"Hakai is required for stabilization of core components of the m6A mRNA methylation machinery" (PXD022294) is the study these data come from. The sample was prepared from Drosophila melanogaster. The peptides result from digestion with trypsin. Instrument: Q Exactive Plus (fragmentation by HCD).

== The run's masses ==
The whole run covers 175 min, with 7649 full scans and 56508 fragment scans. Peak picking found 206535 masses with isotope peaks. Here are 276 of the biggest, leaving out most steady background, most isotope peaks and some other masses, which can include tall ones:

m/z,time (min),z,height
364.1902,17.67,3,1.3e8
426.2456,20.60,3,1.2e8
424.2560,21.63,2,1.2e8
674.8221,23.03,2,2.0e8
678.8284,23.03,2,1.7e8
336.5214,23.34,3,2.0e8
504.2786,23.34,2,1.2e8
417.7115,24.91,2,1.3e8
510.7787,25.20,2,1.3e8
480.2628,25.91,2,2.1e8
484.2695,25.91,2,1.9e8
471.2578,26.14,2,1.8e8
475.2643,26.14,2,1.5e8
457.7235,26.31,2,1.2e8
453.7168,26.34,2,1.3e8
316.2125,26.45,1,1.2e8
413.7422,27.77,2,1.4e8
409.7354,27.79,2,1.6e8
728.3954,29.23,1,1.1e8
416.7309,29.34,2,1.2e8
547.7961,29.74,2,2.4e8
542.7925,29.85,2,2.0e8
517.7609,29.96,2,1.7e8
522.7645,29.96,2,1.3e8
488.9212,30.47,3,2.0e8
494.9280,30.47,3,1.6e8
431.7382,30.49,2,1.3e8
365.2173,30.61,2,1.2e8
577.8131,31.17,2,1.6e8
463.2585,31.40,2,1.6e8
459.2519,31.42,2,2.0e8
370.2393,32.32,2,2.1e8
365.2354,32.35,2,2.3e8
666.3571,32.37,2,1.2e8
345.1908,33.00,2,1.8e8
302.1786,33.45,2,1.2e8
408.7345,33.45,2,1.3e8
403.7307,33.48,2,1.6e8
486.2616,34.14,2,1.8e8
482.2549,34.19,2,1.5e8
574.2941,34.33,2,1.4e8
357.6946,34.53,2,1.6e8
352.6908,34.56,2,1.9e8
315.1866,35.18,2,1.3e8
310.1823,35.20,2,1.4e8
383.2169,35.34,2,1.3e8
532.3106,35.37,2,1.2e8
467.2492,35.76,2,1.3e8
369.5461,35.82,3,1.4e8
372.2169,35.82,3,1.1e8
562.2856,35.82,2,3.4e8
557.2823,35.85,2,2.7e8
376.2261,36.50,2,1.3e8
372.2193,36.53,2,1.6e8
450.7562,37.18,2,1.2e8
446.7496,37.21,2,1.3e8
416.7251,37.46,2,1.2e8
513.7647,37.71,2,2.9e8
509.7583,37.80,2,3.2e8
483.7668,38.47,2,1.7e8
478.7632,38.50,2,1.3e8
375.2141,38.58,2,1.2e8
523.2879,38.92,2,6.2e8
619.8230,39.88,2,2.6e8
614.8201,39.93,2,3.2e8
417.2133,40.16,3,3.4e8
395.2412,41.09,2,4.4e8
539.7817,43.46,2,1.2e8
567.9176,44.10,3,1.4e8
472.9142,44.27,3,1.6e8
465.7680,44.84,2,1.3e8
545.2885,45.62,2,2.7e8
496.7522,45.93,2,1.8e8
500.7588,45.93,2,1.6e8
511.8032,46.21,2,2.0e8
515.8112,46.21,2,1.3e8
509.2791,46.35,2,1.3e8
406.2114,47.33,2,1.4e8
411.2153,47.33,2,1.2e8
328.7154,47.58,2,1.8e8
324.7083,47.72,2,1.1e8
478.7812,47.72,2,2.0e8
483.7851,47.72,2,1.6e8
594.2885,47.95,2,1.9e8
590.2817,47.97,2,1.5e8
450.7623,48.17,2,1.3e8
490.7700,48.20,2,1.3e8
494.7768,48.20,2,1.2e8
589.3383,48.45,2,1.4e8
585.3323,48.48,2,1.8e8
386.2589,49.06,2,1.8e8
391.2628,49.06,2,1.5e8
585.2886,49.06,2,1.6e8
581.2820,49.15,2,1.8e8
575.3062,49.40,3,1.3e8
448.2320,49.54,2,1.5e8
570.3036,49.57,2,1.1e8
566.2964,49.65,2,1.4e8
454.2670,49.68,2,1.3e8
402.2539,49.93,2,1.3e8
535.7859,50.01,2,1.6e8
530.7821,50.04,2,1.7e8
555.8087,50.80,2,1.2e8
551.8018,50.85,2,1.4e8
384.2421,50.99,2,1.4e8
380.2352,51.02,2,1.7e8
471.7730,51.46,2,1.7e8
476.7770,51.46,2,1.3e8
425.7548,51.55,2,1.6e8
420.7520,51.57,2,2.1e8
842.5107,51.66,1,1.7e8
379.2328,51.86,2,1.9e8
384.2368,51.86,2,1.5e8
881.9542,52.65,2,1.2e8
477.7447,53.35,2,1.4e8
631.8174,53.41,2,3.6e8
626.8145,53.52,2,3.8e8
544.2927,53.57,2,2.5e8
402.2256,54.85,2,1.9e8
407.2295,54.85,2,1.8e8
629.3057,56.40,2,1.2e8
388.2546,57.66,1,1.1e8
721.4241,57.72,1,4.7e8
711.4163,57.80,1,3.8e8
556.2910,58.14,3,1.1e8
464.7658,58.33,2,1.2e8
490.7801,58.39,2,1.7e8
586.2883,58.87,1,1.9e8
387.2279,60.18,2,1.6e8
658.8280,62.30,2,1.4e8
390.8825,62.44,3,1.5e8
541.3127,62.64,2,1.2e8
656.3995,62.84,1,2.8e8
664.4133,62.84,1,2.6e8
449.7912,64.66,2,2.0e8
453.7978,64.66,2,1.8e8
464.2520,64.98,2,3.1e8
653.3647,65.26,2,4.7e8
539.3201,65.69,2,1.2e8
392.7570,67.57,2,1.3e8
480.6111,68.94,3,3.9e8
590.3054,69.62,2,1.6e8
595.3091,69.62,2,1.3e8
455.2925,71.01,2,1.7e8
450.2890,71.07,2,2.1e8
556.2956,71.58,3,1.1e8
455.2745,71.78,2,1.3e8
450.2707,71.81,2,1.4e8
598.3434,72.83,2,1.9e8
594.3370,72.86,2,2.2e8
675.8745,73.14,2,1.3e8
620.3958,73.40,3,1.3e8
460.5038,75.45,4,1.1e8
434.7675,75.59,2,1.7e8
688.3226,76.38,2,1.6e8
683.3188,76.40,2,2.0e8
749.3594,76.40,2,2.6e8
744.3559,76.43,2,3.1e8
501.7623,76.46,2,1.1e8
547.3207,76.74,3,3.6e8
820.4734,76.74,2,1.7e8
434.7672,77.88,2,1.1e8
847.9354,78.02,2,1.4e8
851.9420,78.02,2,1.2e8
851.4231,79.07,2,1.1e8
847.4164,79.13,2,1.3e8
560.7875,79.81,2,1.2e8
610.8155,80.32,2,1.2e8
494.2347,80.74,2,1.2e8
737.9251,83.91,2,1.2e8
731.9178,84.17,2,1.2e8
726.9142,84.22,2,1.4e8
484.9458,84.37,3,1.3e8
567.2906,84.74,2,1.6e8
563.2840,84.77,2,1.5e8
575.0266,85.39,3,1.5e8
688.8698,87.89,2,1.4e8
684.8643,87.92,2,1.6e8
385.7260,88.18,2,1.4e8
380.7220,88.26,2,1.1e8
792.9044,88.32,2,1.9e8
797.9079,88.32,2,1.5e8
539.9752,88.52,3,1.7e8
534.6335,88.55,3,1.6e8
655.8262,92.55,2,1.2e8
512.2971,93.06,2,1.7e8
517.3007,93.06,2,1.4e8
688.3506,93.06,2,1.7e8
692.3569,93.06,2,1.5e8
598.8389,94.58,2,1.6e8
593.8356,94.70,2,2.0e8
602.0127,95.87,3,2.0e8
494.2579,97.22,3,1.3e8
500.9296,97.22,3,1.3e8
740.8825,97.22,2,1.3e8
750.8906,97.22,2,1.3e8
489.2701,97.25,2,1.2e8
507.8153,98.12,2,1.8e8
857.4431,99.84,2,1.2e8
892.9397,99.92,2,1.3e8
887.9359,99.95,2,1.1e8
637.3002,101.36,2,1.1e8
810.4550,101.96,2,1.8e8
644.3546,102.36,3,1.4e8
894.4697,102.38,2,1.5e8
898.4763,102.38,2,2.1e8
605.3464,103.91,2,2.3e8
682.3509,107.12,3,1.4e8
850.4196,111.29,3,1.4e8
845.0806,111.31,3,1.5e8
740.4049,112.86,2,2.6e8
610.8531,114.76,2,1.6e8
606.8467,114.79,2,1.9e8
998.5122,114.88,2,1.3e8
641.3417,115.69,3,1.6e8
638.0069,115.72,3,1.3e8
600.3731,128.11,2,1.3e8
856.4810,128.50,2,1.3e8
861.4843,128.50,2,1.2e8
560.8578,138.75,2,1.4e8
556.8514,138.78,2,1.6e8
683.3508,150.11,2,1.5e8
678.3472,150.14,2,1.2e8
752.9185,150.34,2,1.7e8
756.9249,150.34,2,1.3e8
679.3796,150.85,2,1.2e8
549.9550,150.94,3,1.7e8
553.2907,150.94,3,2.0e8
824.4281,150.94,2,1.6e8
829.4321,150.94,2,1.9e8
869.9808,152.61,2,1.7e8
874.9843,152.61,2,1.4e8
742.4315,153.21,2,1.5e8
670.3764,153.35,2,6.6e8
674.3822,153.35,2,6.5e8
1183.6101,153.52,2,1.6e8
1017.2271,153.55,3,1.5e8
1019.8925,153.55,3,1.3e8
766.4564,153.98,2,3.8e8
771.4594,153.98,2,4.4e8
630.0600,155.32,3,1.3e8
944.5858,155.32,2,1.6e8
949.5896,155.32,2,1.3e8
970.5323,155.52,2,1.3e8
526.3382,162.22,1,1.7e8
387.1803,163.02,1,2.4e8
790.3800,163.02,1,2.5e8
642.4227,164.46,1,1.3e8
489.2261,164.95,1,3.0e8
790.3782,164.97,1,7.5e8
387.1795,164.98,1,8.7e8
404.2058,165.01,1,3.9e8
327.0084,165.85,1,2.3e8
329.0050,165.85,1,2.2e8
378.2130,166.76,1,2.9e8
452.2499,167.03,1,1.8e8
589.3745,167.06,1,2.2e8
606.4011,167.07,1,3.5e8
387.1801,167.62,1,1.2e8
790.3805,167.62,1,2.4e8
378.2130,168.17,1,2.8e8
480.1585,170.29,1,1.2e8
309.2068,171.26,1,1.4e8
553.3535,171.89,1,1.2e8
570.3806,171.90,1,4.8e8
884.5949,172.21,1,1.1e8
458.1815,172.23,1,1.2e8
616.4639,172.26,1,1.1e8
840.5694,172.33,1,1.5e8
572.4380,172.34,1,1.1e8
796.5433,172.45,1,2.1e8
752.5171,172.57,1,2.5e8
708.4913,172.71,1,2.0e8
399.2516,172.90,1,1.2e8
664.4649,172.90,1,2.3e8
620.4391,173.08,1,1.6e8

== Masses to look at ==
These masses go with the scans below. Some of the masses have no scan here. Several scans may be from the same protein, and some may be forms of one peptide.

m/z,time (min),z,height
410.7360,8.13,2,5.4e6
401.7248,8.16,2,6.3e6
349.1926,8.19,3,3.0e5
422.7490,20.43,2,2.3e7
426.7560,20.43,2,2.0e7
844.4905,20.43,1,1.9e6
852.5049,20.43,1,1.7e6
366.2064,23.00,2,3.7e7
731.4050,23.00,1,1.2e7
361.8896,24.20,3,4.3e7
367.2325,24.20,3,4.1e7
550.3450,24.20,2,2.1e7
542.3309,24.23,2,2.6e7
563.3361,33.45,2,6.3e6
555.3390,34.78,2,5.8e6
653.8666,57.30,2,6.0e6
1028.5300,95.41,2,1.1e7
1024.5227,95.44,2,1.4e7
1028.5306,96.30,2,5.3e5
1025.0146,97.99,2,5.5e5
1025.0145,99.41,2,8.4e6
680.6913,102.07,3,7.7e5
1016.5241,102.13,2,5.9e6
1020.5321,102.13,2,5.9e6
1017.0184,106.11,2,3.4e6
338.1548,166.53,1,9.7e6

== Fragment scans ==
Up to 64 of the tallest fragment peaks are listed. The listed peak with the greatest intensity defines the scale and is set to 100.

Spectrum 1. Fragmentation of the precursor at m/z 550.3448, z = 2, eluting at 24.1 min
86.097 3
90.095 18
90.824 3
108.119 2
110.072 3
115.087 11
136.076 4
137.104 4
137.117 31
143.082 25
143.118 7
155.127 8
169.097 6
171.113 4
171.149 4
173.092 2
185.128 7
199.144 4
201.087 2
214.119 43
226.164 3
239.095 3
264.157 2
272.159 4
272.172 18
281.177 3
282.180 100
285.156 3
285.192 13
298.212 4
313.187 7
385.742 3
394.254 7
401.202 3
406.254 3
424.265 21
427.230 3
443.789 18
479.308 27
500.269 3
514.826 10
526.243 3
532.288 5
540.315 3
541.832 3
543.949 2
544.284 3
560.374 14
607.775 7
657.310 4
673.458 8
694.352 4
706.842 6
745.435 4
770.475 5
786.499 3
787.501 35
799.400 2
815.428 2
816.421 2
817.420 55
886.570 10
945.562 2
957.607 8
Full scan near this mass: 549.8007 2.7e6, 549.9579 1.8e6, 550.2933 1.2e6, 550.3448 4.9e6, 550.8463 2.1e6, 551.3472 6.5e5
Proposed peptide: AAAVNIK[Label:13C(6)15N(2)]PTAK[Label:13C(6)15N(2)] [firm]
Peak labels: Imm-L/I (86.097), a2 (115.087), y1-H2O (137.117), b2 (143.082), int(AV-CO) (143.118), y1 (155.127), int(AV) (171.113), int(TA) (173.092), b3 (214.119), y2 (226.164), int(AVN) (285.156), a4 (285.192), b4 (313.187), y7-NH3++ (385.742), y7++ (394.254), y4-H2O (406.254), y4 (424.265), b5 (427.230), y8++ (443.789), y9++ (479.308), y10++ (514.826), b6 (540.315), p-NH3++ (541.832), y5 (560.374), y6 (673.458), y7-NH3 (770.475), y7 (787.501), y8 (886.570), b10 (945.562), y9 (957.607)

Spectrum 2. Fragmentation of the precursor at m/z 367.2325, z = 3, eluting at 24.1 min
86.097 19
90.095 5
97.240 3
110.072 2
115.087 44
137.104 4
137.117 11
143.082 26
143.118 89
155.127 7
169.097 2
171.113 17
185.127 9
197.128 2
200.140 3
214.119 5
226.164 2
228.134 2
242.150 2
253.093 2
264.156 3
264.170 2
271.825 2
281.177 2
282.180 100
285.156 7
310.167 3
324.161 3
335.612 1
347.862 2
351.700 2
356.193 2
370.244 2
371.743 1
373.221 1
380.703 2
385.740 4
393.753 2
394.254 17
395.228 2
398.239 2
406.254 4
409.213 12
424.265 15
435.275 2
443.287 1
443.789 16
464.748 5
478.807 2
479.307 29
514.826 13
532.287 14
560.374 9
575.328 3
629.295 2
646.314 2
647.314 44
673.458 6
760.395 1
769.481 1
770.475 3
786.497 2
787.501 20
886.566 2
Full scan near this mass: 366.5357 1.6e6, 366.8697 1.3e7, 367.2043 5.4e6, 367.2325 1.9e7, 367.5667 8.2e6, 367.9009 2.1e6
Same neutral mass as scan 1, at another charge and at about the same time. Shared peaks include that scan's y5, y6, y7, y7++, y8, y8++, y9++ and y10++.
Proposed peptide: AAAVNIK[Label:13C(6)15N(2)]PTAK[Label:13C(6)15N(2)] [firm]
Peak labels: Imm-L/I (86.097), a2 (115.087), y1-H2O (137.117), b2 (143.082), int(AV-CO) (143.118), y1 (155.127), int(AV) (171.113), int(NI-CO) (200.140), b3 (214.119), y2 (226.164), int(NI) (228.134), int(AAV) (242.150), int(AVN) (285.156), int(AAVN) (356.193), y7-NH3++ (385.740), y7++ (394.254), int(AVNI) (398.239), y4-H2O (406.254), y4 (424.265), y8-NH3++ (435.275), y8++ (443.789), y9++ (479.307), y10++ (514.826), y5 (560.374), y6 (673.458), y7-NH3 (770.475), y7 (787.501), y8 (886.566)

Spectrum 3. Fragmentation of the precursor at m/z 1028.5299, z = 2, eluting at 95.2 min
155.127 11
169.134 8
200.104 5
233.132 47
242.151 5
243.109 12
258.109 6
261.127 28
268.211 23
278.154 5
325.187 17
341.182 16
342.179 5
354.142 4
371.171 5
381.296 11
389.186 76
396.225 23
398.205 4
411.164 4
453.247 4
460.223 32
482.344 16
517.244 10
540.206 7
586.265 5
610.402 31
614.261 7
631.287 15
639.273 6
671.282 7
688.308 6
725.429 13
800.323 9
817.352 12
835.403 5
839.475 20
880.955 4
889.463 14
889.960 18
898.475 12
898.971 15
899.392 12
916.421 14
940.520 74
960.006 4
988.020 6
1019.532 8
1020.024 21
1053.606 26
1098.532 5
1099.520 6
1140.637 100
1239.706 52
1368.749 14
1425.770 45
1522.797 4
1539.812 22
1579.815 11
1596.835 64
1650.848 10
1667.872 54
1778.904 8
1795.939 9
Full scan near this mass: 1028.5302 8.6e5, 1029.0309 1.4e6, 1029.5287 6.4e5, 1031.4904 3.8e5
Proposed peptide: M[Oxidation]IQAGNGEVSITNDGATILK[Label:13C(6)15N(2)] [firm]
Peak labels: y1 (155.127), int(QA) (200.104), a2 (233.132), int(IQ) (242.151), int(AGN) (243.109), b2 (261.127), y2 (268.211), b3-CH4SO (325.187), int(QAGN) (371.171), y3 (381.296), b3 (389.186), b4-CH4SO (396.225), b5-CH4SO (453.247), b4 (460.223), y4 (482.344), b5 (517.244), y6 (610.402), b6-NH3 (614.261), b6 (631.287), b7-NH3 (671.282), b7 (688.308), y7 (725.429), b8-NH3 (800.323), b8 (817.352), y8 (839.475), y18-H2O++ (889.463), y18-NH3++ (889.960), y18++ (898.475), y18++ 13C (898.971), b9-NH3 (899.392), b9 (916.421), y9 (940.520), p-H2O++ (1019.532), p-NH3++ (1020.024), y10 (1053.606), b11-H2O (1098.532), b11-NH3 (1099.520), y11 (1140.637), y12 (1239.706), y13 (1368.749), y14 (1425.770), y15-NH3 (1522.797), y15 (1539.812), y16-NH3 (1579.815), y16 (1596.835), y17-NH3 (1650.848), y17 (1667.872), y18-NH3 (1778.904), y18 (1795.939)

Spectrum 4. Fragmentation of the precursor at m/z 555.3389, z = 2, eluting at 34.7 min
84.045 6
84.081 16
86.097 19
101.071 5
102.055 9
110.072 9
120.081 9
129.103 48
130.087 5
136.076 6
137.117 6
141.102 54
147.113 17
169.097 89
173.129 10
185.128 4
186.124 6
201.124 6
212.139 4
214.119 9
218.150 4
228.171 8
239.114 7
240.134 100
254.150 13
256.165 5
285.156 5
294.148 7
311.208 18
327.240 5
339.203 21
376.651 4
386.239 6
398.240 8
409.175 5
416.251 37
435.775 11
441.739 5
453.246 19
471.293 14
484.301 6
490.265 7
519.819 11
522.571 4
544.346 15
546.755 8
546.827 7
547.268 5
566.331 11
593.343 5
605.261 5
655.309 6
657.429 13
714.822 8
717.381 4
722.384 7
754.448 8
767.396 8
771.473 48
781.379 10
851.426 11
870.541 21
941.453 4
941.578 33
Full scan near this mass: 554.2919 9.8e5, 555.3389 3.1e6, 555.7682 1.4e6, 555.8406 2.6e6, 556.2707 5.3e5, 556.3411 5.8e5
Proposed peptide: [Delta:H(2)C(2)]-AAAVNIKPTAK [good]
Peak labels: Imm-K-NH3 (84.081), Imm-L/I (86.097), y1-H2O (129.103), y1-NH3 (130.087), a2 (141.102), y1 (147.113), b2 (169.097), int(VN-CO) (186.124), y2-NH3 (201.124), a3 (212.139), int(VN) (214.119), y2 (218.150), b3 (240.134), int(AVN) (285.156), a4 (311.208), b4 (339.203), y7++ (386.239), y4-H2O (398.240), y4 (416.251), y8++ (435.775), b5 (453.246), y9++ (471.293), y5 (544.346), p-NH3++ (546.827), b6 (566.331), y6 (657.429), y7-NH3 (754.448), y7 (771.473), y8 (870.541), y9 (941.578)

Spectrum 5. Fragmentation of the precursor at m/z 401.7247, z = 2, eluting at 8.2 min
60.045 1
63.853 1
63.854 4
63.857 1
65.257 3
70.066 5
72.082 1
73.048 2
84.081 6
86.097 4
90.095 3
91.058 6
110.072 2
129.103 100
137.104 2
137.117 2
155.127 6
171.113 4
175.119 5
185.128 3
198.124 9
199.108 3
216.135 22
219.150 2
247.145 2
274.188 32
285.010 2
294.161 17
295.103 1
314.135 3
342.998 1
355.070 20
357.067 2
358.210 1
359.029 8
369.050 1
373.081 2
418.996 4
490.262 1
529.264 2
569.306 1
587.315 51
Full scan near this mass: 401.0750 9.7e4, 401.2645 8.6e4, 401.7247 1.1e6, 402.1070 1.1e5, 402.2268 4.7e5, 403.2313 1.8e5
Proposed peptide: SKPTDVR [firm]
Peak labels: a1 (60.045), Imm-P (70.066), Imm-V (72.082), Imm-K-NH3 (84.081), y1 (175.119), b2-H2O (198.124), b2-NH3 (199.108), b2 (216.135), y2 (274.188), y5++ (294.161), int(PTD) (314.135), y6++ (358.210), y4 (490.262), b5 (529.264), y5-H2O (569.306), y5 (587.315)

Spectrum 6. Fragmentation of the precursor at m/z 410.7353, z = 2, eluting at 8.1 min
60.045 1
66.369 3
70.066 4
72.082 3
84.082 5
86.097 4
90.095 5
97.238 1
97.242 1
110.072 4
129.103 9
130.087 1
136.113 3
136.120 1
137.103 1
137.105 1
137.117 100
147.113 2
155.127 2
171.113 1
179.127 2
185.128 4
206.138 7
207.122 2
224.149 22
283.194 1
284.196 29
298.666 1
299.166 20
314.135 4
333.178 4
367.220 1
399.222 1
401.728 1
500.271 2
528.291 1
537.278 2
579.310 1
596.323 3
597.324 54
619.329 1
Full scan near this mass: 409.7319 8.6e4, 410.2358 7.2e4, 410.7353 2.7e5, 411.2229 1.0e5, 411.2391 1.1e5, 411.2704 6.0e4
Proposed peptide: SK[Label:13C(6)15N(2)]PTDVR[Label:13C(6)15N(4)] [firm]
Peak labels: a1 (60.045), Imm-P (70.066), Imm-V (72.082), y1 (185.128), b2-H2O (206.138), b2-NH3 (207.122), b2 (224.149), y2 (284.196), y5++ (299.166), int(PTD) (314.135), y6++ (367.220), y3 (399.222), p-H2O++ (401.728), y4 (500.271), b5 (537.278), y5-H2O (579.310), y5 (597.324)

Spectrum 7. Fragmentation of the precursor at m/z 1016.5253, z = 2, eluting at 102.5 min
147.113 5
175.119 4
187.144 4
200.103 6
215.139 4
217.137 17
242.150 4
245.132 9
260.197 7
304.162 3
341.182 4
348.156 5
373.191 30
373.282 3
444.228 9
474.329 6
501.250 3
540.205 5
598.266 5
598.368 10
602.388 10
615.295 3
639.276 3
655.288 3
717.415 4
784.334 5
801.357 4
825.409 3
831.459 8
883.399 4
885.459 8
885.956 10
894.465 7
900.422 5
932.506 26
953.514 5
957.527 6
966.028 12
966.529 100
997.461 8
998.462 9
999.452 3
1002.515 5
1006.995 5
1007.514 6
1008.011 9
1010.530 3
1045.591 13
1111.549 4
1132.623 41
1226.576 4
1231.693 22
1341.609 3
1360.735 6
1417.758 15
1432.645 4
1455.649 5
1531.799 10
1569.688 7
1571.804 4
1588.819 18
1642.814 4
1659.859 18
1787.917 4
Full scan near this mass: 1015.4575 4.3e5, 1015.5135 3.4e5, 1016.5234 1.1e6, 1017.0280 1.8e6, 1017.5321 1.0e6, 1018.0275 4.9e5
Proposed peptide: MIQAGNGEVSITNDGATILK [firm]
Peak labels: y1 (147.113), int(IT-CO) (187.144), int(QA) (200.103), int(IT) (215.139), a2 (217.137), int(IQ) (242.150), b2 (245.132), y2 (260.197), b3 (373.191), y3 (373.282), b4 (444.228), y4 (474.329), b5 (501.250), b6-NH3 (598.266), y6 (602.388), b6 (615.295), b7-NH3 (655.288), y7 (717.415), b8-NH3 (784.334), b8 (801.357), y8 (831.459), b9-NH3 (883.399), y18-H2O++ (885.459), y18-NH3++ (885.956), y18++ (894.465), b9 (900.422), y9 (932.506), p-H2O++ (1007.514), p-NH3++ (1008.011), y10 (1045.591), y11 (1132.623), y12 (1231.693), y13 (1360.735), y14 (1417.758), y15 (1531.799), y16-NH3 (1571.804), y16 (1588.819), y17 (1659.859), y18 (1787.917)

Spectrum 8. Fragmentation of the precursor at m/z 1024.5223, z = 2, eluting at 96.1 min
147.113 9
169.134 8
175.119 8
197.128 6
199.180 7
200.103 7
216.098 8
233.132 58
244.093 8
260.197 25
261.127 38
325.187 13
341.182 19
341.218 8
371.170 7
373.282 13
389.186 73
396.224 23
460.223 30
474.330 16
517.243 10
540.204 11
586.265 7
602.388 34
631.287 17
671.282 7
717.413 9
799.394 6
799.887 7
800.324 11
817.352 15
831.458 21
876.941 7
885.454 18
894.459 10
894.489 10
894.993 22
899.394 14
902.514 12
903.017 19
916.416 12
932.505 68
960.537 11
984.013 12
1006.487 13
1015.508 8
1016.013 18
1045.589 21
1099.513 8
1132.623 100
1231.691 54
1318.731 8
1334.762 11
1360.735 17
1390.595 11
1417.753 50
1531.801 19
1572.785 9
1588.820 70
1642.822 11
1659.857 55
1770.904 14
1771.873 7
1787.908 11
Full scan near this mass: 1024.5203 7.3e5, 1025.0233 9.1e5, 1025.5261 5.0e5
Compared with scan 3, the neutral mass is about 8.02 Da lighter. Recurring here: scan 3's b2, b3, b4, b5, b6, b8 and b9. Moved by the same mass: that scan's y1 to 147.113, y2 to 260.197, y3 to 373.282, y4 to 474.330, y6 to 602.388.
Proposed peptide: M[Oxidation]IQAGNGEVSITNDGATILK [firm]
Peak labels: y1 (147.113), b2-CH4SO (197.128), int(QA) (200.103), int(TN) (216.098), a2 (233.132), int(DGA) (244.093), y2 (260.197), b2 (261.127), b3-CH4SO (325.187), int(QAGN) (371.170), y3 (373.282), b3 (389.186), b4-CH4SO (396.224), b4 (460.223), y4 (474.330), b5 (517.243), y6 (602.388), b6 (631.287), b7-NH3 (671.282), y7 (717.413), b8-NH3 (800.324), b8 (817.352), y8 (831.458), y18-H2O++ (885.454), y18++ (894.459), b9-NH3 (899.394), b9 (916.416), y9 (932.505), p-H2O++ (1015.508), p-NH3++ (1016.013), y10 (1045.589), b11-NH3 (1099.513), y11 (1132.623), y12 (1231.691), y13 (1360.735), y14 (1417.753), y15 (1531.801), y16 (1588.820), y17-NH3 (1642.822), y17 (1659.857), y18-NH3 (1770.904), y18 (1787.908)

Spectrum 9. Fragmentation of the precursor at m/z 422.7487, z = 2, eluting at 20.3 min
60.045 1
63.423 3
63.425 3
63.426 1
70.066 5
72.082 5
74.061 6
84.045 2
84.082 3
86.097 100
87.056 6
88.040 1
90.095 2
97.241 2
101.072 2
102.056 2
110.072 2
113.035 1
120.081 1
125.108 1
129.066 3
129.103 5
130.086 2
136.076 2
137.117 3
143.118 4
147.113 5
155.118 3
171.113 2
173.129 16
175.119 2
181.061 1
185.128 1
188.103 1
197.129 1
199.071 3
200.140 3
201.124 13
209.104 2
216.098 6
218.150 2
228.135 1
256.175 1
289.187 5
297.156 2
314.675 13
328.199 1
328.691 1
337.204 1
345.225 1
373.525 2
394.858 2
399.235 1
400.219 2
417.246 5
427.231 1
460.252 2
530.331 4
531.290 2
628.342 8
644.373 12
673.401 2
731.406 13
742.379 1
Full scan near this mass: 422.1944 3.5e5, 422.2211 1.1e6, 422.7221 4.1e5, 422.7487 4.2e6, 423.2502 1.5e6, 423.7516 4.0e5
Proposed peptide: LSNIQAAK [firm]
Peak labels: Imm-S (60.045), Imm-Q-NH3 (84.045), Imm-K-NH3 (84.082), Imm-L/I (86.097), Imm-N (87.056), Imm-Q (101.072), y1-H2O (129.103), y1-NH3 (130.086), y1 (147.113), a2 (173.129), y2-H2O (200.140), b2 (201.124), y2 (218.150), int(NI) (228.135), y3 (289.187), b3-H2O (297.156), y4-H2O (399.235), y4-NH3 (400.219), y4 (417.246), int(NIQA) (427.231), y5 (530.331), y6 (644.373), y7 (731.406)

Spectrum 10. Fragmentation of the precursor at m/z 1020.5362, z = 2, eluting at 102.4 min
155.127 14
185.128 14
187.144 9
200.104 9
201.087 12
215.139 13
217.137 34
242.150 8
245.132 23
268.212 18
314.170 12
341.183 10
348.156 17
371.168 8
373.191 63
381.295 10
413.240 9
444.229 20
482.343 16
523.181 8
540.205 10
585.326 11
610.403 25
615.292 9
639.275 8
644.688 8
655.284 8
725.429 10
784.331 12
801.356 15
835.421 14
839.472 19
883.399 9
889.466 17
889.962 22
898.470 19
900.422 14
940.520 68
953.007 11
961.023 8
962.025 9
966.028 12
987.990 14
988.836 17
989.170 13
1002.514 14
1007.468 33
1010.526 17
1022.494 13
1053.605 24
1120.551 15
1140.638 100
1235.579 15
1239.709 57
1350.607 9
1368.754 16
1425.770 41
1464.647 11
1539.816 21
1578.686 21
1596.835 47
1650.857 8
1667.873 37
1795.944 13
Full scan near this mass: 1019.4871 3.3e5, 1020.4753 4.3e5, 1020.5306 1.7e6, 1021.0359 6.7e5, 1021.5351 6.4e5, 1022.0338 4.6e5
Relative to scan 7, the neutral mass is about 8.02 Da heavier. Recurring here: that scan's b2, b3, b4, b6, b8 and b9. Shifted by that mass: that scan's y2 to 268.212, y3 to 381.295, y4 to 482.343, y6 to 610.403, y7 to 725.429.
Proposed peptide: MIQAGNGEVSITNDGATILK[Label:13C(6)15N(2)] [firm]
Peak labels: y1 (155.127), int(IT-CO) (187.144), int(QA) (200.104), int(IT) (215.139), a2 (217.137), int(IQ) (242.150), b2 (245.132), y2 (268.212), int(QAGN) (371.168), b3 (373.191), y3 (381.295), b4 (444.229), y4 (482.343), y6 (610.403), b6 (615.292), b7-NH3 (655.284), y7 (725.429), b8-NH3 (784.331), b8 (801.356), y8 (839.472), b9-NH3 (883.399), y18-H2O++ (889.466), y18-NH3++ (889.962), y18++ (898.470), b9 (900.422), y9 (940.520), y10 (1053.605), y11 (1140.638), y12 (1239.709), y13 (1368.754), y14 (1425.770), y15 (1539.816), y16 (1596.835), y17-NH3 (1650.857), y17 (1667.873), y18 (1795.944)

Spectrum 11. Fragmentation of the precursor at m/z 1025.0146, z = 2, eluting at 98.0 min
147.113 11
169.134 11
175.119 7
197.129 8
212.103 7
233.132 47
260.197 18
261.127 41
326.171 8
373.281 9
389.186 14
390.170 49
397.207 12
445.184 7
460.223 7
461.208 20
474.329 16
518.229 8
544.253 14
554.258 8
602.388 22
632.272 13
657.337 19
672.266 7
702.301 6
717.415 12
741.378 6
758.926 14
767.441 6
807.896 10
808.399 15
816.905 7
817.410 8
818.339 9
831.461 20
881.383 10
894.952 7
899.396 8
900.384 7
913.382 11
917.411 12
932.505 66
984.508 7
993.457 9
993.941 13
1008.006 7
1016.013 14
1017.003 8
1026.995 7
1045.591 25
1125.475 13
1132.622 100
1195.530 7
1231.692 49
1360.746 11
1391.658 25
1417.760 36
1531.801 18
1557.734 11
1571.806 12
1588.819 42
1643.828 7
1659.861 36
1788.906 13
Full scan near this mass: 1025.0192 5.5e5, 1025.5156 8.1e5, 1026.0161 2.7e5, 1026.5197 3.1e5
Relative to scan 8, the neutral mass is about 0.98 Da heavier. Recurring here: scan 8's y10, y11, y12, y13, y14, y15, y16 and y17. Shifted by that mass: that scan's b3 to 390.170, b4 to 461.208, b5 to 518.229, b6 to 632.272, b8 to 818.339.
Proposed peptide: M[Oxidation]IQ[Deamidated]AGNGEVSITNDGATILK [firm]
Peak labels: y1 (147.113), b2-CH4SO (197.129), a2 (233.132), y2 (260.197), b2 (261.127), b3-CH4SO (326.171), y3 (373.281), b3 (390.170), b4-CH4SO (397.207), b4 (461.208), y4 (474.329), b5 (518.229), y6 (602.388), b6 (632.272), b7-NH3 (672.266), y7 (717.415), b8 (818.339), y8 (831.461), y18++ (894.952), b9-H2O (899.396), b9-NH3 (900.384), b9 (917.411), y9 (932.505), p-H2O++ (1016.013), y10 (1045.591), y11 (1132.622), y12 (1231.692), y13 (1360.746), y14 (1417.760), y15 (1531.801), y16-NH3 (1571.806), y16 (1588.819), y17 (1659.861), y18 (1788.906)

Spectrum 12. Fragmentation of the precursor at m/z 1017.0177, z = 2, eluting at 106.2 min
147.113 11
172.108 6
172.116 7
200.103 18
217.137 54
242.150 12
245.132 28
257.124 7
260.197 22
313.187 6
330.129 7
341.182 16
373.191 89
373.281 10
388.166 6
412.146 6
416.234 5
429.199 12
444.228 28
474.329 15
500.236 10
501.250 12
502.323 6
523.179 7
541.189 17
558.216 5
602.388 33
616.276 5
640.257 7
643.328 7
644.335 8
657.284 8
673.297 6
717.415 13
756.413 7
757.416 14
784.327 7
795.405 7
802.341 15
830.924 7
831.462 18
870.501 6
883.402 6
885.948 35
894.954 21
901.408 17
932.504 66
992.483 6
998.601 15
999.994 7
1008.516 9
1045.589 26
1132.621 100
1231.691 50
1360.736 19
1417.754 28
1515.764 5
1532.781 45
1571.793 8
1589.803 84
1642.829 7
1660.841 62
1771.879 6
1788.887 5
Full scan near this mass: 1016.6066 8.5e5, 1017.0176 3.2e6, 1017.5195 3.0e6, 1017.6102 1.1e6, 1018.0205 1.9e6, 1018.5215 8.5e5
Compared with scan 7, this peptide measures about 0.98 Da heavier. Shared peaks include scan 7's y7, y8, y9, y10, y11, y12, y13 and y14. Moved by the same mass: scan 7's b6 to 616.276, b8 to 802.341, b9 to 901.408, y15 to 1532.781, y16 to 1589.803.
Proposed peptide: MIQAGN[Deamidated]GEVSITNDGATILK [firm]
Peak labels: y1 (147.113), int(QA-CO) (172.108), int(QA) (200.103), a2 (217.137), int(IQ) (242.150), b2 (245.132), int(QAG) (257.124), y2 (260.197), int(IQA) (313.187), b3 (373.191), y3 (373.281), a4 (416.234), b4 (444.228), y4 (474.329), b5 (501.250), y6 (602.388), b6 (616.276), b7 (673.297), y7 (717.415), b8-H2O (784.327), y16++ (795.405), b8 (802.341), y17++ (830.924), y8 (831.462), b9-H2O (883.402), y18-H2O++ (885.948), y18++ (894.954), b9 (901.408), y9 (932.504), y10 (1045.589), y11 (1132.621), y12 (1231.691), y13 (1360.736), y14 (1417.754), y15-NH3 (1515.764), y15 (1532.781), y16-H2O (1571.793), y16 (1589.803), y17-H2O (1642.829), y17 (1660.841), y18-NH3 (1771.879), y18 (1788.887)

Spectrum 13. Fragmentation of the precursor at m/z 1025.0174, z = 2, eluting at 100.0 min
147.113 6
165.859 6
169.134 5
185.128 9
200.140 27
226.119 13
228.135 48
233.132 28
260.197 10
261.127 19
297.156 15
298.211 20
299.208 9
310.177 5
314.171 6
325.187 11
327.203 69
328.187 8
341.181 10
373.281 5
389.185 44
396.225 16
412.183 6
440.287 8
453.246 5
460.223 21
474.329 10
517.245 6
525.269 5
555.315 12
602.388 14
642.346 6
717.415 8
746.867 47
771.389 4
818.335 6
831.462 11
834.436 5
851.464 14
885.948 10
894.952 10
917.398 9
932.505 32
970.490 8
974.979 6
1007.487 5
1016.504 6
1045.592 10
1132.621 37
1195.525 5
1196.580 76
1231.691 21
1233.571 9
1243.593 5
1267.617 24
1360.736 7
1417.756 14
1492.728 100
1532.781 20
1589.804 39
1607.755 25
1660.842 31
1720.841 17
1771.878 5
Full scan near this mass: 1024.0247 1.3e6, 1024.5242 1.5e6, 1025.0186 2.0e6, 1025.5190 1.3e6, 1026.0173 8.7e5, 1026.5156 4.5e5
Same precursor as scan 11, but 2 min later. A modification may sit on another residue here, which would move the fragments between the two sites. Recurring here: that scan's y8, y9, y10, y11, y12, y13, y14 and y18++.
Proposed peptide: M[Oxidation]IQAGN[Deamidated]GEVSITNDGATILK [firm]
Peak labels: y1 (147.113), a2 (233.132), y2 (260.197), b2 (261.127), b3-CH4SO (325.187), y3 (373.281), b3 (389.185), b4-CH4SO (396.225), b5-CH4SO (453.246), b4 (460.223), y4 (474.329), b5 (517.245), y6 (602.388), y7 (717.415), b8 (818.335), y8 (831.462), y18-H2O++ (885.948), y18++ (894.952), b9 (917.398), y9 (932.505), p-NH3++ (1016.504), y10 (1045.592), y11 (1132.621), y12 (1231.691), y13 (1360.736), y14 (1417.756), y15 (1532.781), y16 (1589.804), y17 (1660.842), y18-NH3 (1771.878)

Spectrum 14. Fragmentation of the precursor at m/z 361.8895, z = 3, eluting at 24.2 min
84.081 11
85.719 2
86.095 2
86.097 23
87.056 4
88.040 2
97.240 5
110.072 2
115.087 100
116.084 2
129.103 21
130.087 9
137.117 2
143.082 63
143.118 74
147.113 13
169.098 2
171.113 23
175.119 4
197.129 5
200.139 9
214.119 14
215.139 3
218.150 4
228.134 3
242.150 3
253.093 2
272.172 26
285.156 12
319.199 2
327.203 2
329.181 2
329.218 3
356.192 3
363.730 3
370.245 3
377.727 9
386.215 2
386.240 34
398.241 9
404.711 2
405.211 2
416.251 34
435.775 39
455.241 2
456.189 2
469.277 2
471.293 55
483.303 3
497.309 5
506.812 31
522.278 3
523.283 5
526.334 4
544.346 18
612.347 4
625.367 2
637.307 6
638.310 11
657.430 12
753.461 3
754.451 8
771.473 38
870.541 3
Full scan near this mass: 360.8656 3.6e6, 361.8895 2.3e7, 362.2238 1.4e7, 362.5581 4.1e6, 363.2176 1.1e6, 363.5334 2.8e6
Against scan 1, the neutral mass is about 16.03 Da lighter. Recurring here: that scan's b2 and b3. Shifted by that mass, divided by the ion's charge: that scan's y5 to 544.346, y6 to 657.430, y7 to 771.473, y7++ to 386.240, y8 to 870.541.
Proposed peptide: AAAVNIKPTAK [firm]
Peak labels: Imm-K-NH3 (84.081), Imm-L/I (86.097), Imm-N (87.056), a2 (115.087), y1-H2O (129.103), y1-NH3 (130.087), b2 (143.082), int(AV-CO) (143.118), y1 (147.113), int(AV) (171.113), y2-H2O (200.139), b3 (214.119), y2 (218.150), int(NI) (228.134), int(AAV) (242.150), int(AVN) (285.156), y3 (319.199), int(VNI) (327.203), y6++ (329.218), int(AAVN) (356.192), y7-NH3++ (377.727), y7++ (386.240), y4-H2O (398.241), y4 (416.251), y8++ (435.775), b10++ (469.277), y9++ (471.293), y10++ (506.812), b6-NH3 (523.283), y5-H2O (526.334), y5 (544.346), y6 (657.430), y7-H2O (753.461), y7-NH3 (754.451), y7 (771.473), y8 (870.541)

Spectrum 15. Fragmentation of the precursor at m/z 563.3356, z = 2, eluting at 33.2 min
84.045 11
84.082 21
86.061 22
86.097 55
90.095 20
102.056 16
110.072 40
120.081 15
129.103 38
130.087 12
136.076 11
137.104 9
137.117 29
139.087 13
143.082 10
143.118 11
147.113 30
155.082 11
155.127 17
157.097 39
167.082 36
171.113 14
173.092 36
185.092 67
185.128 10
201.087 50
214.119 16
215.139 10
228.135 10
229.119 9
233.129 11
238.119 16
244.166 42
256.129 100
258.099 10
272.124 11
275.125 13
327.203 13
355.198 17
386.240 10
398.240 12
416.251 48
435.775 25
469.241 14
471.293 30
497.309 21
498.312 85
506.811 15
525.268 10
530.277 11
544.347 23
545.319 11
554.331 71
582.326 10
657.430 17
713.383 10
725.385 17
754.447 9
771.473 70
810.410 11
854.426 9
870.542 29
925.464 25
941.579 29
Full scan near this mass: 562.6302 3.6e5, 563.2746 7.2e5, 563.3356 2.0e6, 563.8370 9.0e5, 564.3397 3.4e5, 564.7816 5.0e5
Compared with scan 14, this peptide measures about 42.01 Da heavier. The peaks in common include scan 14's y5, y6, y7, y7++, y8, y8++, y9++ and y10++. Moved by the same mass: that scan's b2 to 185.092, b3 to 256.129.
Proposed peptide: [Acetyl]-AAAVNIKPTAK [good]
Peak labels: Imm-K-NH3 (84.082), a1 (86.061), Imm-L/I (86.097), y1-H2O (129.103), y1-NH3 (130.087), int(AA) (143.082), int(AV-CO) (143.118), y1 (147.113), int(TA-H2O) (155.082), a2 (157.097), b2-H2O (167.082), int(AV) (171.113), int(TA) (173.092), b2 (185.092), int(VN) (214.119), a3 (228.135), b3-H2O (238.119), b3 (256.129), a4 (327.203), b4 (355.198), y7++ (386.240), y4-H2O (398.240), y4 (416.251), y8++ (435.775), b5 (469.241), y9++ (471.293), y10++ (506.811), y5 (544.347), p-H2O++ (554.331), b6 (582.326), y6 (657.430), y7-NH3 (754.447), y7 (771.473), y8 (870.542), y9 (941.579)

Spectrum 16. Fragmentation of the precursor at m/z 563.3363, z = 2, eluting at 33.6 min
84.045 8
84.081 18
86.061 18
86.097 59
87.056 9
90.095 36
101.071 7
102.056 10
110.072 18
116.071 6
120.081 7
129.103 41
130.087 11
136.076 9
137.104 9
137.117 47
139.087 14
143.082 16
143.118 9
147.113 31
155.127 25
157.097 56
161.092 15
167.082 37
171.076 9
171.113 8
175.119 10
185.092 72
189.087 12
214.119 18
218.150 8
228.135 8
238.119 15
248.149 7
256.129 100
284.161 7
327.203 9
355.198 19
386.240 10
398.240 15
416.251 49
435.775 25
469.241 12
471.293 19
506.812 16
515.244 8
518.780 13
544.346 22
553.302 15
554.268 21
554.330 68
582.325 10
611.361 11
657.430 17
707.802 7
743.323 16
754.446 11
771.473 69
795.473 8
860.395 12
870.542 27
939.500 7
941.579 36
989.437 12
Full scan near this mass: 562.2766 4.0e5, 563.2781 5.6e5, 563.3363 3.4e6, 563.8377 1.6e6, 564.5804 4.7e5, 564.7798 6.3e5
Same precursor as scan 15 and at about the same time. Recurring here: that scan's y6, y7, y7++, y8, y8++, y9, y9++ and y10++.
Proposed peptide: [Acetyl]-AAAVNIKPTAK [good]
Peak labels: Imm-K-NH3 (84.081), a1 (86.061), Imm-L/I (86.097), Imm-N (87.056), y1-H2O (129.103), y1-NH3 (130.087), int(AA) (143.082), int(AV-CO) (143.118), y1 (147.113), a2 (157.097), b2-H2O (167.082), int(AV) (171.113), b2 (185.092), int(VN) (214.119), y2 (218.150), a3 (228.135), b3-H2O (238.119), b3 (256.129), a4 (327.203), b4 (355.198), y7++ (386.240), y4-H2O (398.240), y4 (416.251), y8++ (435.775), b5 (469.241), y9++ (471.293), y10++ (506.812), y5 (544.346), p-H2O++ (554.330), b6 (582.325), y6 (657.430), y7-NH3 (754.446), y7 (771.473), y8 (870.542), y9 (941.579)

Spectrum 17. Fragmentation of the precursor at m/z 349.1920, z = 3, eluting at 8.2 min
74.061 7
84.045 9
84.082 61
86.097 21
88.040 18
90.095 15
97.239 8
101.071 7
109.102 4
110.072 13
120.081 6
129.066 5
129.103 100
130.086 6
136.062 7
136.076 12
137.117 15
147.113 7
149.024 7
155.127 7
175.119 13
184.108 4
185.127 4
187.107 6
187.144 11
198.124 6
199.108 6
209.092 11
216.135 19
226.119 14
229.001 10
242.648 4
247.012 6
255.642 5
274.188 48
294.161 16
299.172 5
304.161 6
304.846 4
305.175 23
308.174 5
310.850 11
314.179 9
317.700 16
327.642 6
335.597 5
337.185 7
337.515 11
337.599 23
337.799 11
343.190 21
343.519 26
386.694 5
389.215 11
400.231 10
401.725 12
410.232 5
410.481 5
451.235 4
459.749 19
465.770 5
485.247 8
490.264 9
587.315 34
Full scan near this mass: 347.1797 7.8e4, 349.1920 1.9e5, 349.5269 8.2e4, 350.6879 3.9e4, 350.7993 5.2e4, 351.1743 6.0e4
Against scan 5, the neutral mass is about 243.12 Da heavier. The peaks in common include scan 5's y1, y2, y4, y5 and y5++.
Proposed peptide: DKSKPTDVR [good]
Peak labels: Imm-T (74.061), Imm-K-NH3 (84.082), a1 (88.040), y1 (175.119), a2 (216.135), b2-H2O (226.119), y2 (274.188), y5++ (294.161), y8+++ (310.850), p-H2O+++ (343.190), p-NH3+++ (343.519), b7++ (386.694), y3 (389.215), y7++ (401.725), y8++ (465.770), y4 (490.264), y5 (587.315)

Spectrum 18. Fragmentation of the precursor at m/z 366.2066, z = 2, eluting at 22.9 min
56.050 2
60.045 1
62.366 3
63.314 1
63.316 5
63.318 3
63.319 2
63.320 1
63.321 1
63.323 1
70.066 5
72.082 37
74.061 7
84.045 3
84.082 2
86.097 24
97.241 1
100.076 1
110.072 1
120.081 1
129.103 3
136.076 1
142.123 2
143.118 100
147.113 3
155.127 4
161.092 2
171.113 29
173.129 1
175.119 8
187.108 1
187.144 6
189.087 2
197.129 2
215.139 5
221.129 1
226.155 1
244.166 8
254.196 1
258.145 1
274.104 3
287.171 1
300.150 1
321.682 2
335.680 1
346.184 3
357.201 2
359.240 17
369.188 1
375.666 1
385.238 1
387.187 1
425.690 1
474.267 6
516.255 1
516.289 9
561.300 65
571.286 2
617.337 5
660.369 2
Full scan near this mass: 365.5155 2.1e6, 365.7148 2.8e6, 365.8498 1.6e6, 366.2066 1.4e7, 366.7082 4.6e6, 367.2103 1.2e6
Proposed peptide: AVSDAIR [good]
Peak labels: Imm-S (60.045), Imm-V (72.082), Imm-L/I (86.097), a2 (143.118), b2 (171.113), y1 (175.119), int(VS) (187.108), b3 (258.145), int(SDA) (274.104), y6-H2O++ (321.682), p-H2O++ (357.201), y3 (359.240), int(SDAI) (387.187), y4 (474.267), y5 (561.300), y6 (660.369)

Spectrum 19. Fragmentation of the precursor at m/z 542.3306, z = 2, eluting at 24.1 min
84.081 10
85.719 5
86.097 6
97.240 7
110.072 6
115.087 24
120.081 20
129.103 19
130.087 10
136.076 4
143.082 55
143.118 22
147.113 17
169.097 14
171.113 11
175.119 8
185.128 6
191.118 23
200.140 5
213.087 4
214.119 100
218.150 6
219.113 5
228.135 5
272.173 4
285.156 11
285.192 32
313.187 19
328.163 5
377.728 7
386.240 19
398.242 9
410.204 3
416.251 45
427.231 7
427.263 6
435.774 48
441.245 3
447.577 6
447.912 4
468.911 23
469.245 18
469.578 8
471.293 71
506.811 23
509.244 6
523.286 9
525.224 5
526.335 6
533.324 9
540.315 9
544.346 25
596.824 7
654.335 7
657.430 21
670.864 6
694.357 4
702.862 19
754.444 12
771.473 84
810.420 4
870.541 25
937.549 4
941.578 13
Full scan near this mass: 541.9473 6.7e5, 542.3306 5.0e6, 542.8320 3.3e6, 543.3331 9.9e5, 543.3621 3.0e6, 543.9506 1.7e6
The same neutral mass as scan 14, in a different charge state and at about the same time. Recurring here: that scan's y5, y6, y7, y7++, y8, y8++, y9++ and y10++.
Proposed peptide: AAAVNIKPTAK [firm]
Peak labels: Imm-K-NH3 (84.081), Imm-L/I (86.097), a2 (115.087), y1-H2O (129.103), y1-NH3 (130.087), b2 (143.082), int(AV-CO) (143.118), y1 (147.113), int(AV) (171.113), y2-H2O (200.140), b3 (214.119), y2 (218.150), int(NI) (228.135), int(AVN) (285.156), a4 (285.192), b4 (313.187), y7-NH3++ (377.728), y7++ (386.240), y4-H2O (398.242), b5-NH3 (410.204), y4 (416.251), b5 (427.231), y8-NH3++ (427.263), y8++ (435.774), y9++ (471.293), y10++ (506.811), b6-NH3 (523.286), y5-H2O (526.335), p-H2O++ (533.324), b6 (540.315), y5 (544.346), y6 (657.430), y7-NH3 (754.444), y7 (771.473), y8 (870.541), b10 (937.549), y9 (941.578)

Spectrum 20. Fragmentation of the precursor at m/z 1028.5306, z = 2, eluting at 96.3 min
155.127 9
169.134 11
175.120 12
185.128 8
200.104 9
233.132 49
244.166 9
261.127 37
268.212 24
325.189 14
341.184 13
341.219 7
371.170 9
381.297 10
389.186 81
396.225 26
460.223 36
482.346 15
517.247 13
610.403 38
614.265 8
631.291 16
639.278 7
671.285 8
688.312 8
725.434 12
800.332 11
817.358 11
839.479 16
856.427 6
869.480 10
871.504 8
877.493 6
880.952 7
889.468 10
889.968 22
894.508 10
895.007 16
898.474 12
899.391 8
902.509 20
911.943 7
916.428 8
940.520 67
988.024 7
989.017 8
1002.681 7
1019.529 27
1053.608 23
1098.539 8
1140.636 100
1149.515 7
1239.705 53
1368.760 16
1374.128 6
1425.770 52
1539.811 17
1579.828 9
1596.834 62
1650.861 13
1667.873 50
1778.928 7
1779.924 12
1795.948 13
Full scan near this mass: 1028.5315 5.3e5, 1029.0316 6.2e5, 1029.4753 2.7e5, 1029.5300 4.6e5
Same precursor as scan 3. Shared peaks include that scan's y12, y13, y14, y15, y16, y17, y18 and y18++.
Proposed peptide: M[Oxidation]IQAGNGEVSITNDGATILK[Label:13C(6)15N(2)] [firm]
Peak labels: y1 (155.127), int(QA) (200.104), a2 (233.132), b2 (261.127), y2 (268.212), b3-CH4SO (325.189), b3-H2O (371.170), y3 (381.297), b3 (389.186), b4-CH4SO (396.225), b4 (460.223), y4 (482.346), b5 (517.247), y6 (610.403), b6-NH3 (614.265), b6 (631.291), b7-NH3 (671.285), b7 (688.312), y7 (725.434), b8-NH3 (800.332), b8 (817.358), y8 (839.479), y18-H2O++ (889.468), y18-NH3++ (889.968), y18++ (898.474), b9-NH3 (899.391), b9 (916.428), y9 (940.520), p-H2O++ (1019.529), y10 (1053.608), b11-H2O (1098.539), y11 (1140.636), y12 (1239.705), y13 (1368.760), y14 (1425.770), y15 (1539.811), y16-NH3 (1579.828), y16 (1596.834), y17-NH3 (1650.861), y17 (1667.873), y18-NH3 (1778.928), y18-NH3 13C (1779.924), y18 (1795.948)

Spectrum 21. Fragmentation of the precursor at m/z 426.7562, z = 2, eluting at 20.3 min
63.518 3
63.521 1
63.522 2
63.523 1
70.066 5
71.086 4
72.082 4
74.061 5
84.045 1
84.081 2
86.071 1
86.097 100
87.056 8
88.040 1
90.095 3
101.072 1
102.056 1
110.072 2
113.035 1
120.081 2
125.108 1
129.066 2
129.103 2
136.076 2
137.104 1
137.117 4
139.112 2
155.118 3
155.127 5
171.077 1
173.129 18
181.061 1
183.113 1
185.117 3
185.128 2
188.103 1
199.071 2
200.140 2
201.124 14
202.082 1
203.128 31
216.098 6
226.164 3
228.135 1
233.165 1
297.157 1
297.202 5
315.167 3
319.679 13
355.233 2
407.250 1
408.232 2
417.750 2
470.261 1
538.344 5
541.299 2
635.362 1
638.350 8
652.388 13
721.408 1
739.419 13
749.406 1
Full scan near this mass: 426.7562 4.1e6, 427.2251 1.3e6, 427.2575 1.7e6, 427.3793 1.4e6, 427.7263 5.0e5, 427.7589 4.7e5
Against scan 9, the neutral mass is about 8.01 Da heavier. The peaks in common include that scan's b2. Moved by the same mass: that scan's y1 to 155.127, y2 to 226.164, y3 to 297.202, y5 to 538.344, y6 to 652.388.
Proposed peptide: LSNIQAAK[Label:13C(6)15N(2)] [firm]
Peak labels: Imm-Q-NH3 (84.045), Imm-L/I (86.097), Imm-N (87.056), Imm-Q (101.072), y1-H2O (137.117), y1 (155.127), a2 (173.129), b2-H2O (183.113), int(NI-CO) (200.140), b2 (201.124), int(SN) (202.082), y2 (226.164), int(NI) (228.135), b3-H2O (297.157), y3 (297.202), b3 (315.167), y4-H2O (407.250), y4-NH3 (408.232), p-H2O++ (417.750), y5 (538.344), y6-NH3 (635.362), y6 (652.388), y7-H2O (721.408), y7 (739.419)

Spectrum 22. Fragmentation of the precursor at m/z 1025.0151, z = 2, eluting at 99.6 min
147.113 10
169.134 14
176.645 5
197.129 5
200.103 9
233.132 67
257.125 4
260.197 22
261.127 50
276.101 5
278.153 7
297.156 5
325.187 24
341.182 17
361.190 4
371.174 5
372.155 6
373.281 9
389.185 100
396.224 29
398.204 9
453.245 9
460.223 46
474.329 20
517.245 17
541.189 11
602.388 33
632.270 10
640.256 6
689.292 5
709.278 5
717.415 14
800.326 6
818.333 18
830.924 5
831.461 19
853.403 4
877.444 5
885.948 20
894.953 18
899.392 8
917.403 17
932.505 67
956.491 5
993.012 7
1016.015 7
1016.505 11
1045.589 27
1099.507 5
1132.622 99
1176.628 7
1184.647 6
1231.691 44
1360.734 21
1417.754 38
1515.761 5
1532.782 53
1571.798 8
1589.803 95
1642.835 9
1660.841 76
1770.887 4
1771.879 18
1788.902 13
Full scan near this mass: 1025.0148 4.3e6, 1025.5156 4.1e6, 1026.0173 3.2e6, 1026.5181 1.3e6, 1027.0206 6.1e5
The same precursor as scan 11, but 2 min later. A modification may sit on another residue here, which would move the fragments between the two sites. Shared peaks include scan 11's y9, y10, y11, y12, y13, y14, y18 and y18++.
Proposed peptide: M[Oxidation]IQAGN[Deamidated]GEVSITNDGATILK [firm]
Peak labels: y1 (147.113), b2-CH4SO (197.129), int(QA) (200.103), a2 (233.132), int(QAG) (257.125), y2 (260.197), b2 (261.127), b3-CH4SO (325.187), a3 (361.190), b3-H2O (371.174), int(QAGN[Deamidated]) (372.155), y3 (373.281), b3 (389.185), b4-CH4SO (396.224), b5-CH4SO (453.245), b4 (460.223), y4 (474.329), b5 (517.245), y6 (602.388), b6 (632.270), b7 (689.292), y7 (717.415), b8-H2O (800.326), b8 (818.333), y17++ (830.924), y8 (831.461), b9-CH4SO (853.403), y18-H2O++ (885.948), y18++ (894.953), b9-H2O (899.392), b9 (917.403), y9 (932.505), p-CH4SO++ (993.012), p-H2O++ (1016.015), p-NH3++ (1016.505), y10 (1045.589), b11-H2O (1099.507), y11 (1132.622), y12 (1231.691), y13 (1360.734), y14 (1417.754), y15-NH3 (1515.761), y15 (1532.782), y16-H2O (1571.798), y16 (1589.803), y17-H2O (1642.835), y17 (1660.841), y18-H2O (1770.887), y18-NH3 (1771.879), y18 (1788.902)

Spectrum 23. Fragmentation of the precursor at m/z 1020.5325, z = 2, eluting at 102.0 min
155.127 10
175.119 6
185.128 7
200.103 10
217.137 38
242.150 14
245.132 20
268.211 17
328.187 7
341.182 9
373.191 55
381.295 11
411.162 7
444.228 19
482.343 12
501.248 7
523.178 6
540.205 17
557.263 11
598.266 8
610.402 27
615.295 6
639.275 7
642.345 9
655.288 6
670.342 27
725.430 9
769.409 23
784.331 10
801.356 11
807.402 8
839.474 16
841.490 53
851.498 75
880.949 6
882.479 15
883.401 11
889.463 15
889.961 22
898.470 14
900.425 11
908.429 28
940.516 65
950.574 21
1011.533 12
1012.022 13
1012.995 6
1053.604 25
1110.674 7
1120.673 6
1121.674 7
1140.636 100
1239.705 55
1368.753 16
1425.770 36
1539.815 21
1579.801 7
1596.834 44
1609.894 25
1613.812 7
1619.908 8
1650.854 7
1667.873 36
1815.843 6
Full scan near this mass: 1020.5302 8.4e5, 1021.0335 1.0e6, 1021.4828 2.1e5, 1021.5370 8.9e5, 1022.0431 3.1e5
The same precursor as scan 10 and at about the same time. Shared peaks include scan 10's y11, y12, y13, y14, y15, y16, y17 and y18++.
Proposed peptide: MIQAGNGEVSITNDGATILK[Label:13C(6)15N(2)] [firm]
Peak labels: y1 (155.127), int(QA) (200.103), a2 (217.137), int(IQ) (242.150), b2 (245.132), y2 (268.211), b3 (373.191), y3 (381.295), b4 (444.228), y4 (482.343), b5 (501.248), b6-NH3 (598.266), y6 (610.402), b6 (615.295), b7-NH3 (655.288), y7 (725.430), b8-NH3 (784.331), b8 (801.356), y8 (839.474), b9-NH3 (883.401), y18-H2O++ (889.463), y18-NH3++ (889.961), y18++ (898.470), b9 (900.425), y9 (940.516), p-H2O++ (1011.533), p-NH3++ (1012.022), y10 (1053.604), y11 (1140.636), y12 (1239.705), y13 (1368.753), y14 (1425.770), y15 (1539.815), y16-NH3 (1579.801), y16 (1596.834), y17-NH3 (1650.854), y17 (1667.873)

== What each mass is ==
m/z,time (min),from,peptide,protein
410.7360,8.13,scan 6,SK[Label:13C(6)15N(2)]PTDVR[Label:13C(6)15N(4)],CCT4
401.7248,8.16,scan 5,SKPTDVR,CCT4
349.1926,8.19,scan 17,DKSKPTDVR,CCT4
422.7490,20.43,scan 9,LSNIQAAK,CCT4
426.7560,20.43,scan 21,LSNIQAAK[Label:13C(6)15N(2)],CCT4
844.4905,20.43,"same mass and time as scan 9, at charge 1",LSNIQAAK,CCT4
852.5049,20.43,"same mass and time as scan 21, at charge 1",LSNIQAAK[Label:13C(6)15N(2)],CCT4
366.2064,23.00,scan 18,AVSDAIR,CCT4
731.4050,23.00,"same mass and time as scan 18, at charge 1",AVSDAIR,CCT4
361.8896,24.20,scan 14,AAAVNIKPTAK,CCT4
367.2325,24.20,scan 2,AAAVNIK[Label:13C(6)15N(2)]PTAK[Label:13C(6)15N(2)],CCT4
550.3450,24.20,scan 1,AAAVNIK[Label:13C(6)15N(2)]PTAK[Label:13C(6)15N(2)],CCT4
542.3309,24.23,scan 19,AAAVNIKPTAK,CCT4
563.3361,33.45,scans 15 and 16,[Acetyl]-AAAVNIKPTAK,CCT4
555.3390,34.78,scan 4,[Delta:H(2)C(2)]-AAAVNIKPTAK,CCT4
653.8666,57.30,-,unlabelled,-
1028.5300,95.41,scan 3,M[Oxidation]IQAGNGEVSITNDGATILK[Label:13C(6)15N(2)],CCT4
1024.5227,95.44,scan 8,M[Oxidation]IQAGNGEVSITNDGATILK,CCT4
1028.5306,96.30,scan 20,M[Oxidation]IQAGNGEVSITNDGATILK[Label:13C(6)15N(2)],CCT4
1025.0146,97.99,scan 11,M[Oxidation]IQ[Deamidated]AGNGEVSITNDGATILK,CCT4
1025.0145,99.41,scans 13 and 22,M[Oxidation]IQAGN[Deamidated]GEVSITNDGATILK,CCT4
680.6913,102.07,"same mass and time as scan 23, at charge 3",MIQAGNGEVSITNDGATILK[Label:13C(6)15N(2)],CCT4
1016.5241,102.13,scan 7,MIQAGNGEVSITNDGATILK,CCT4
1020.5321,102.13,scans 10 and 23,MIQAGNGEVSITNDGATILK[Label:13C(6)15N(2)],CCT4
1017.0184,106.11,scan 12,MIQAGN[Deamidated]GEVSITNDGATILK,CCT4
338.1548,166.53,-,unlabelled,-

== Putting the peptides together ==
- Scans 1, 2, 3, 4, 5, 6, 7, 8, 9, 10, 11, 12, 13, 14, 15, 16, 17, 18, 19, 20, 21, 22 and 23: 6 peptides of T-complex protein 1 subunit delta (CCT4, Q9VK69). These scans cover residues 5-15, 19-42 and 53-72 of its 533 residues.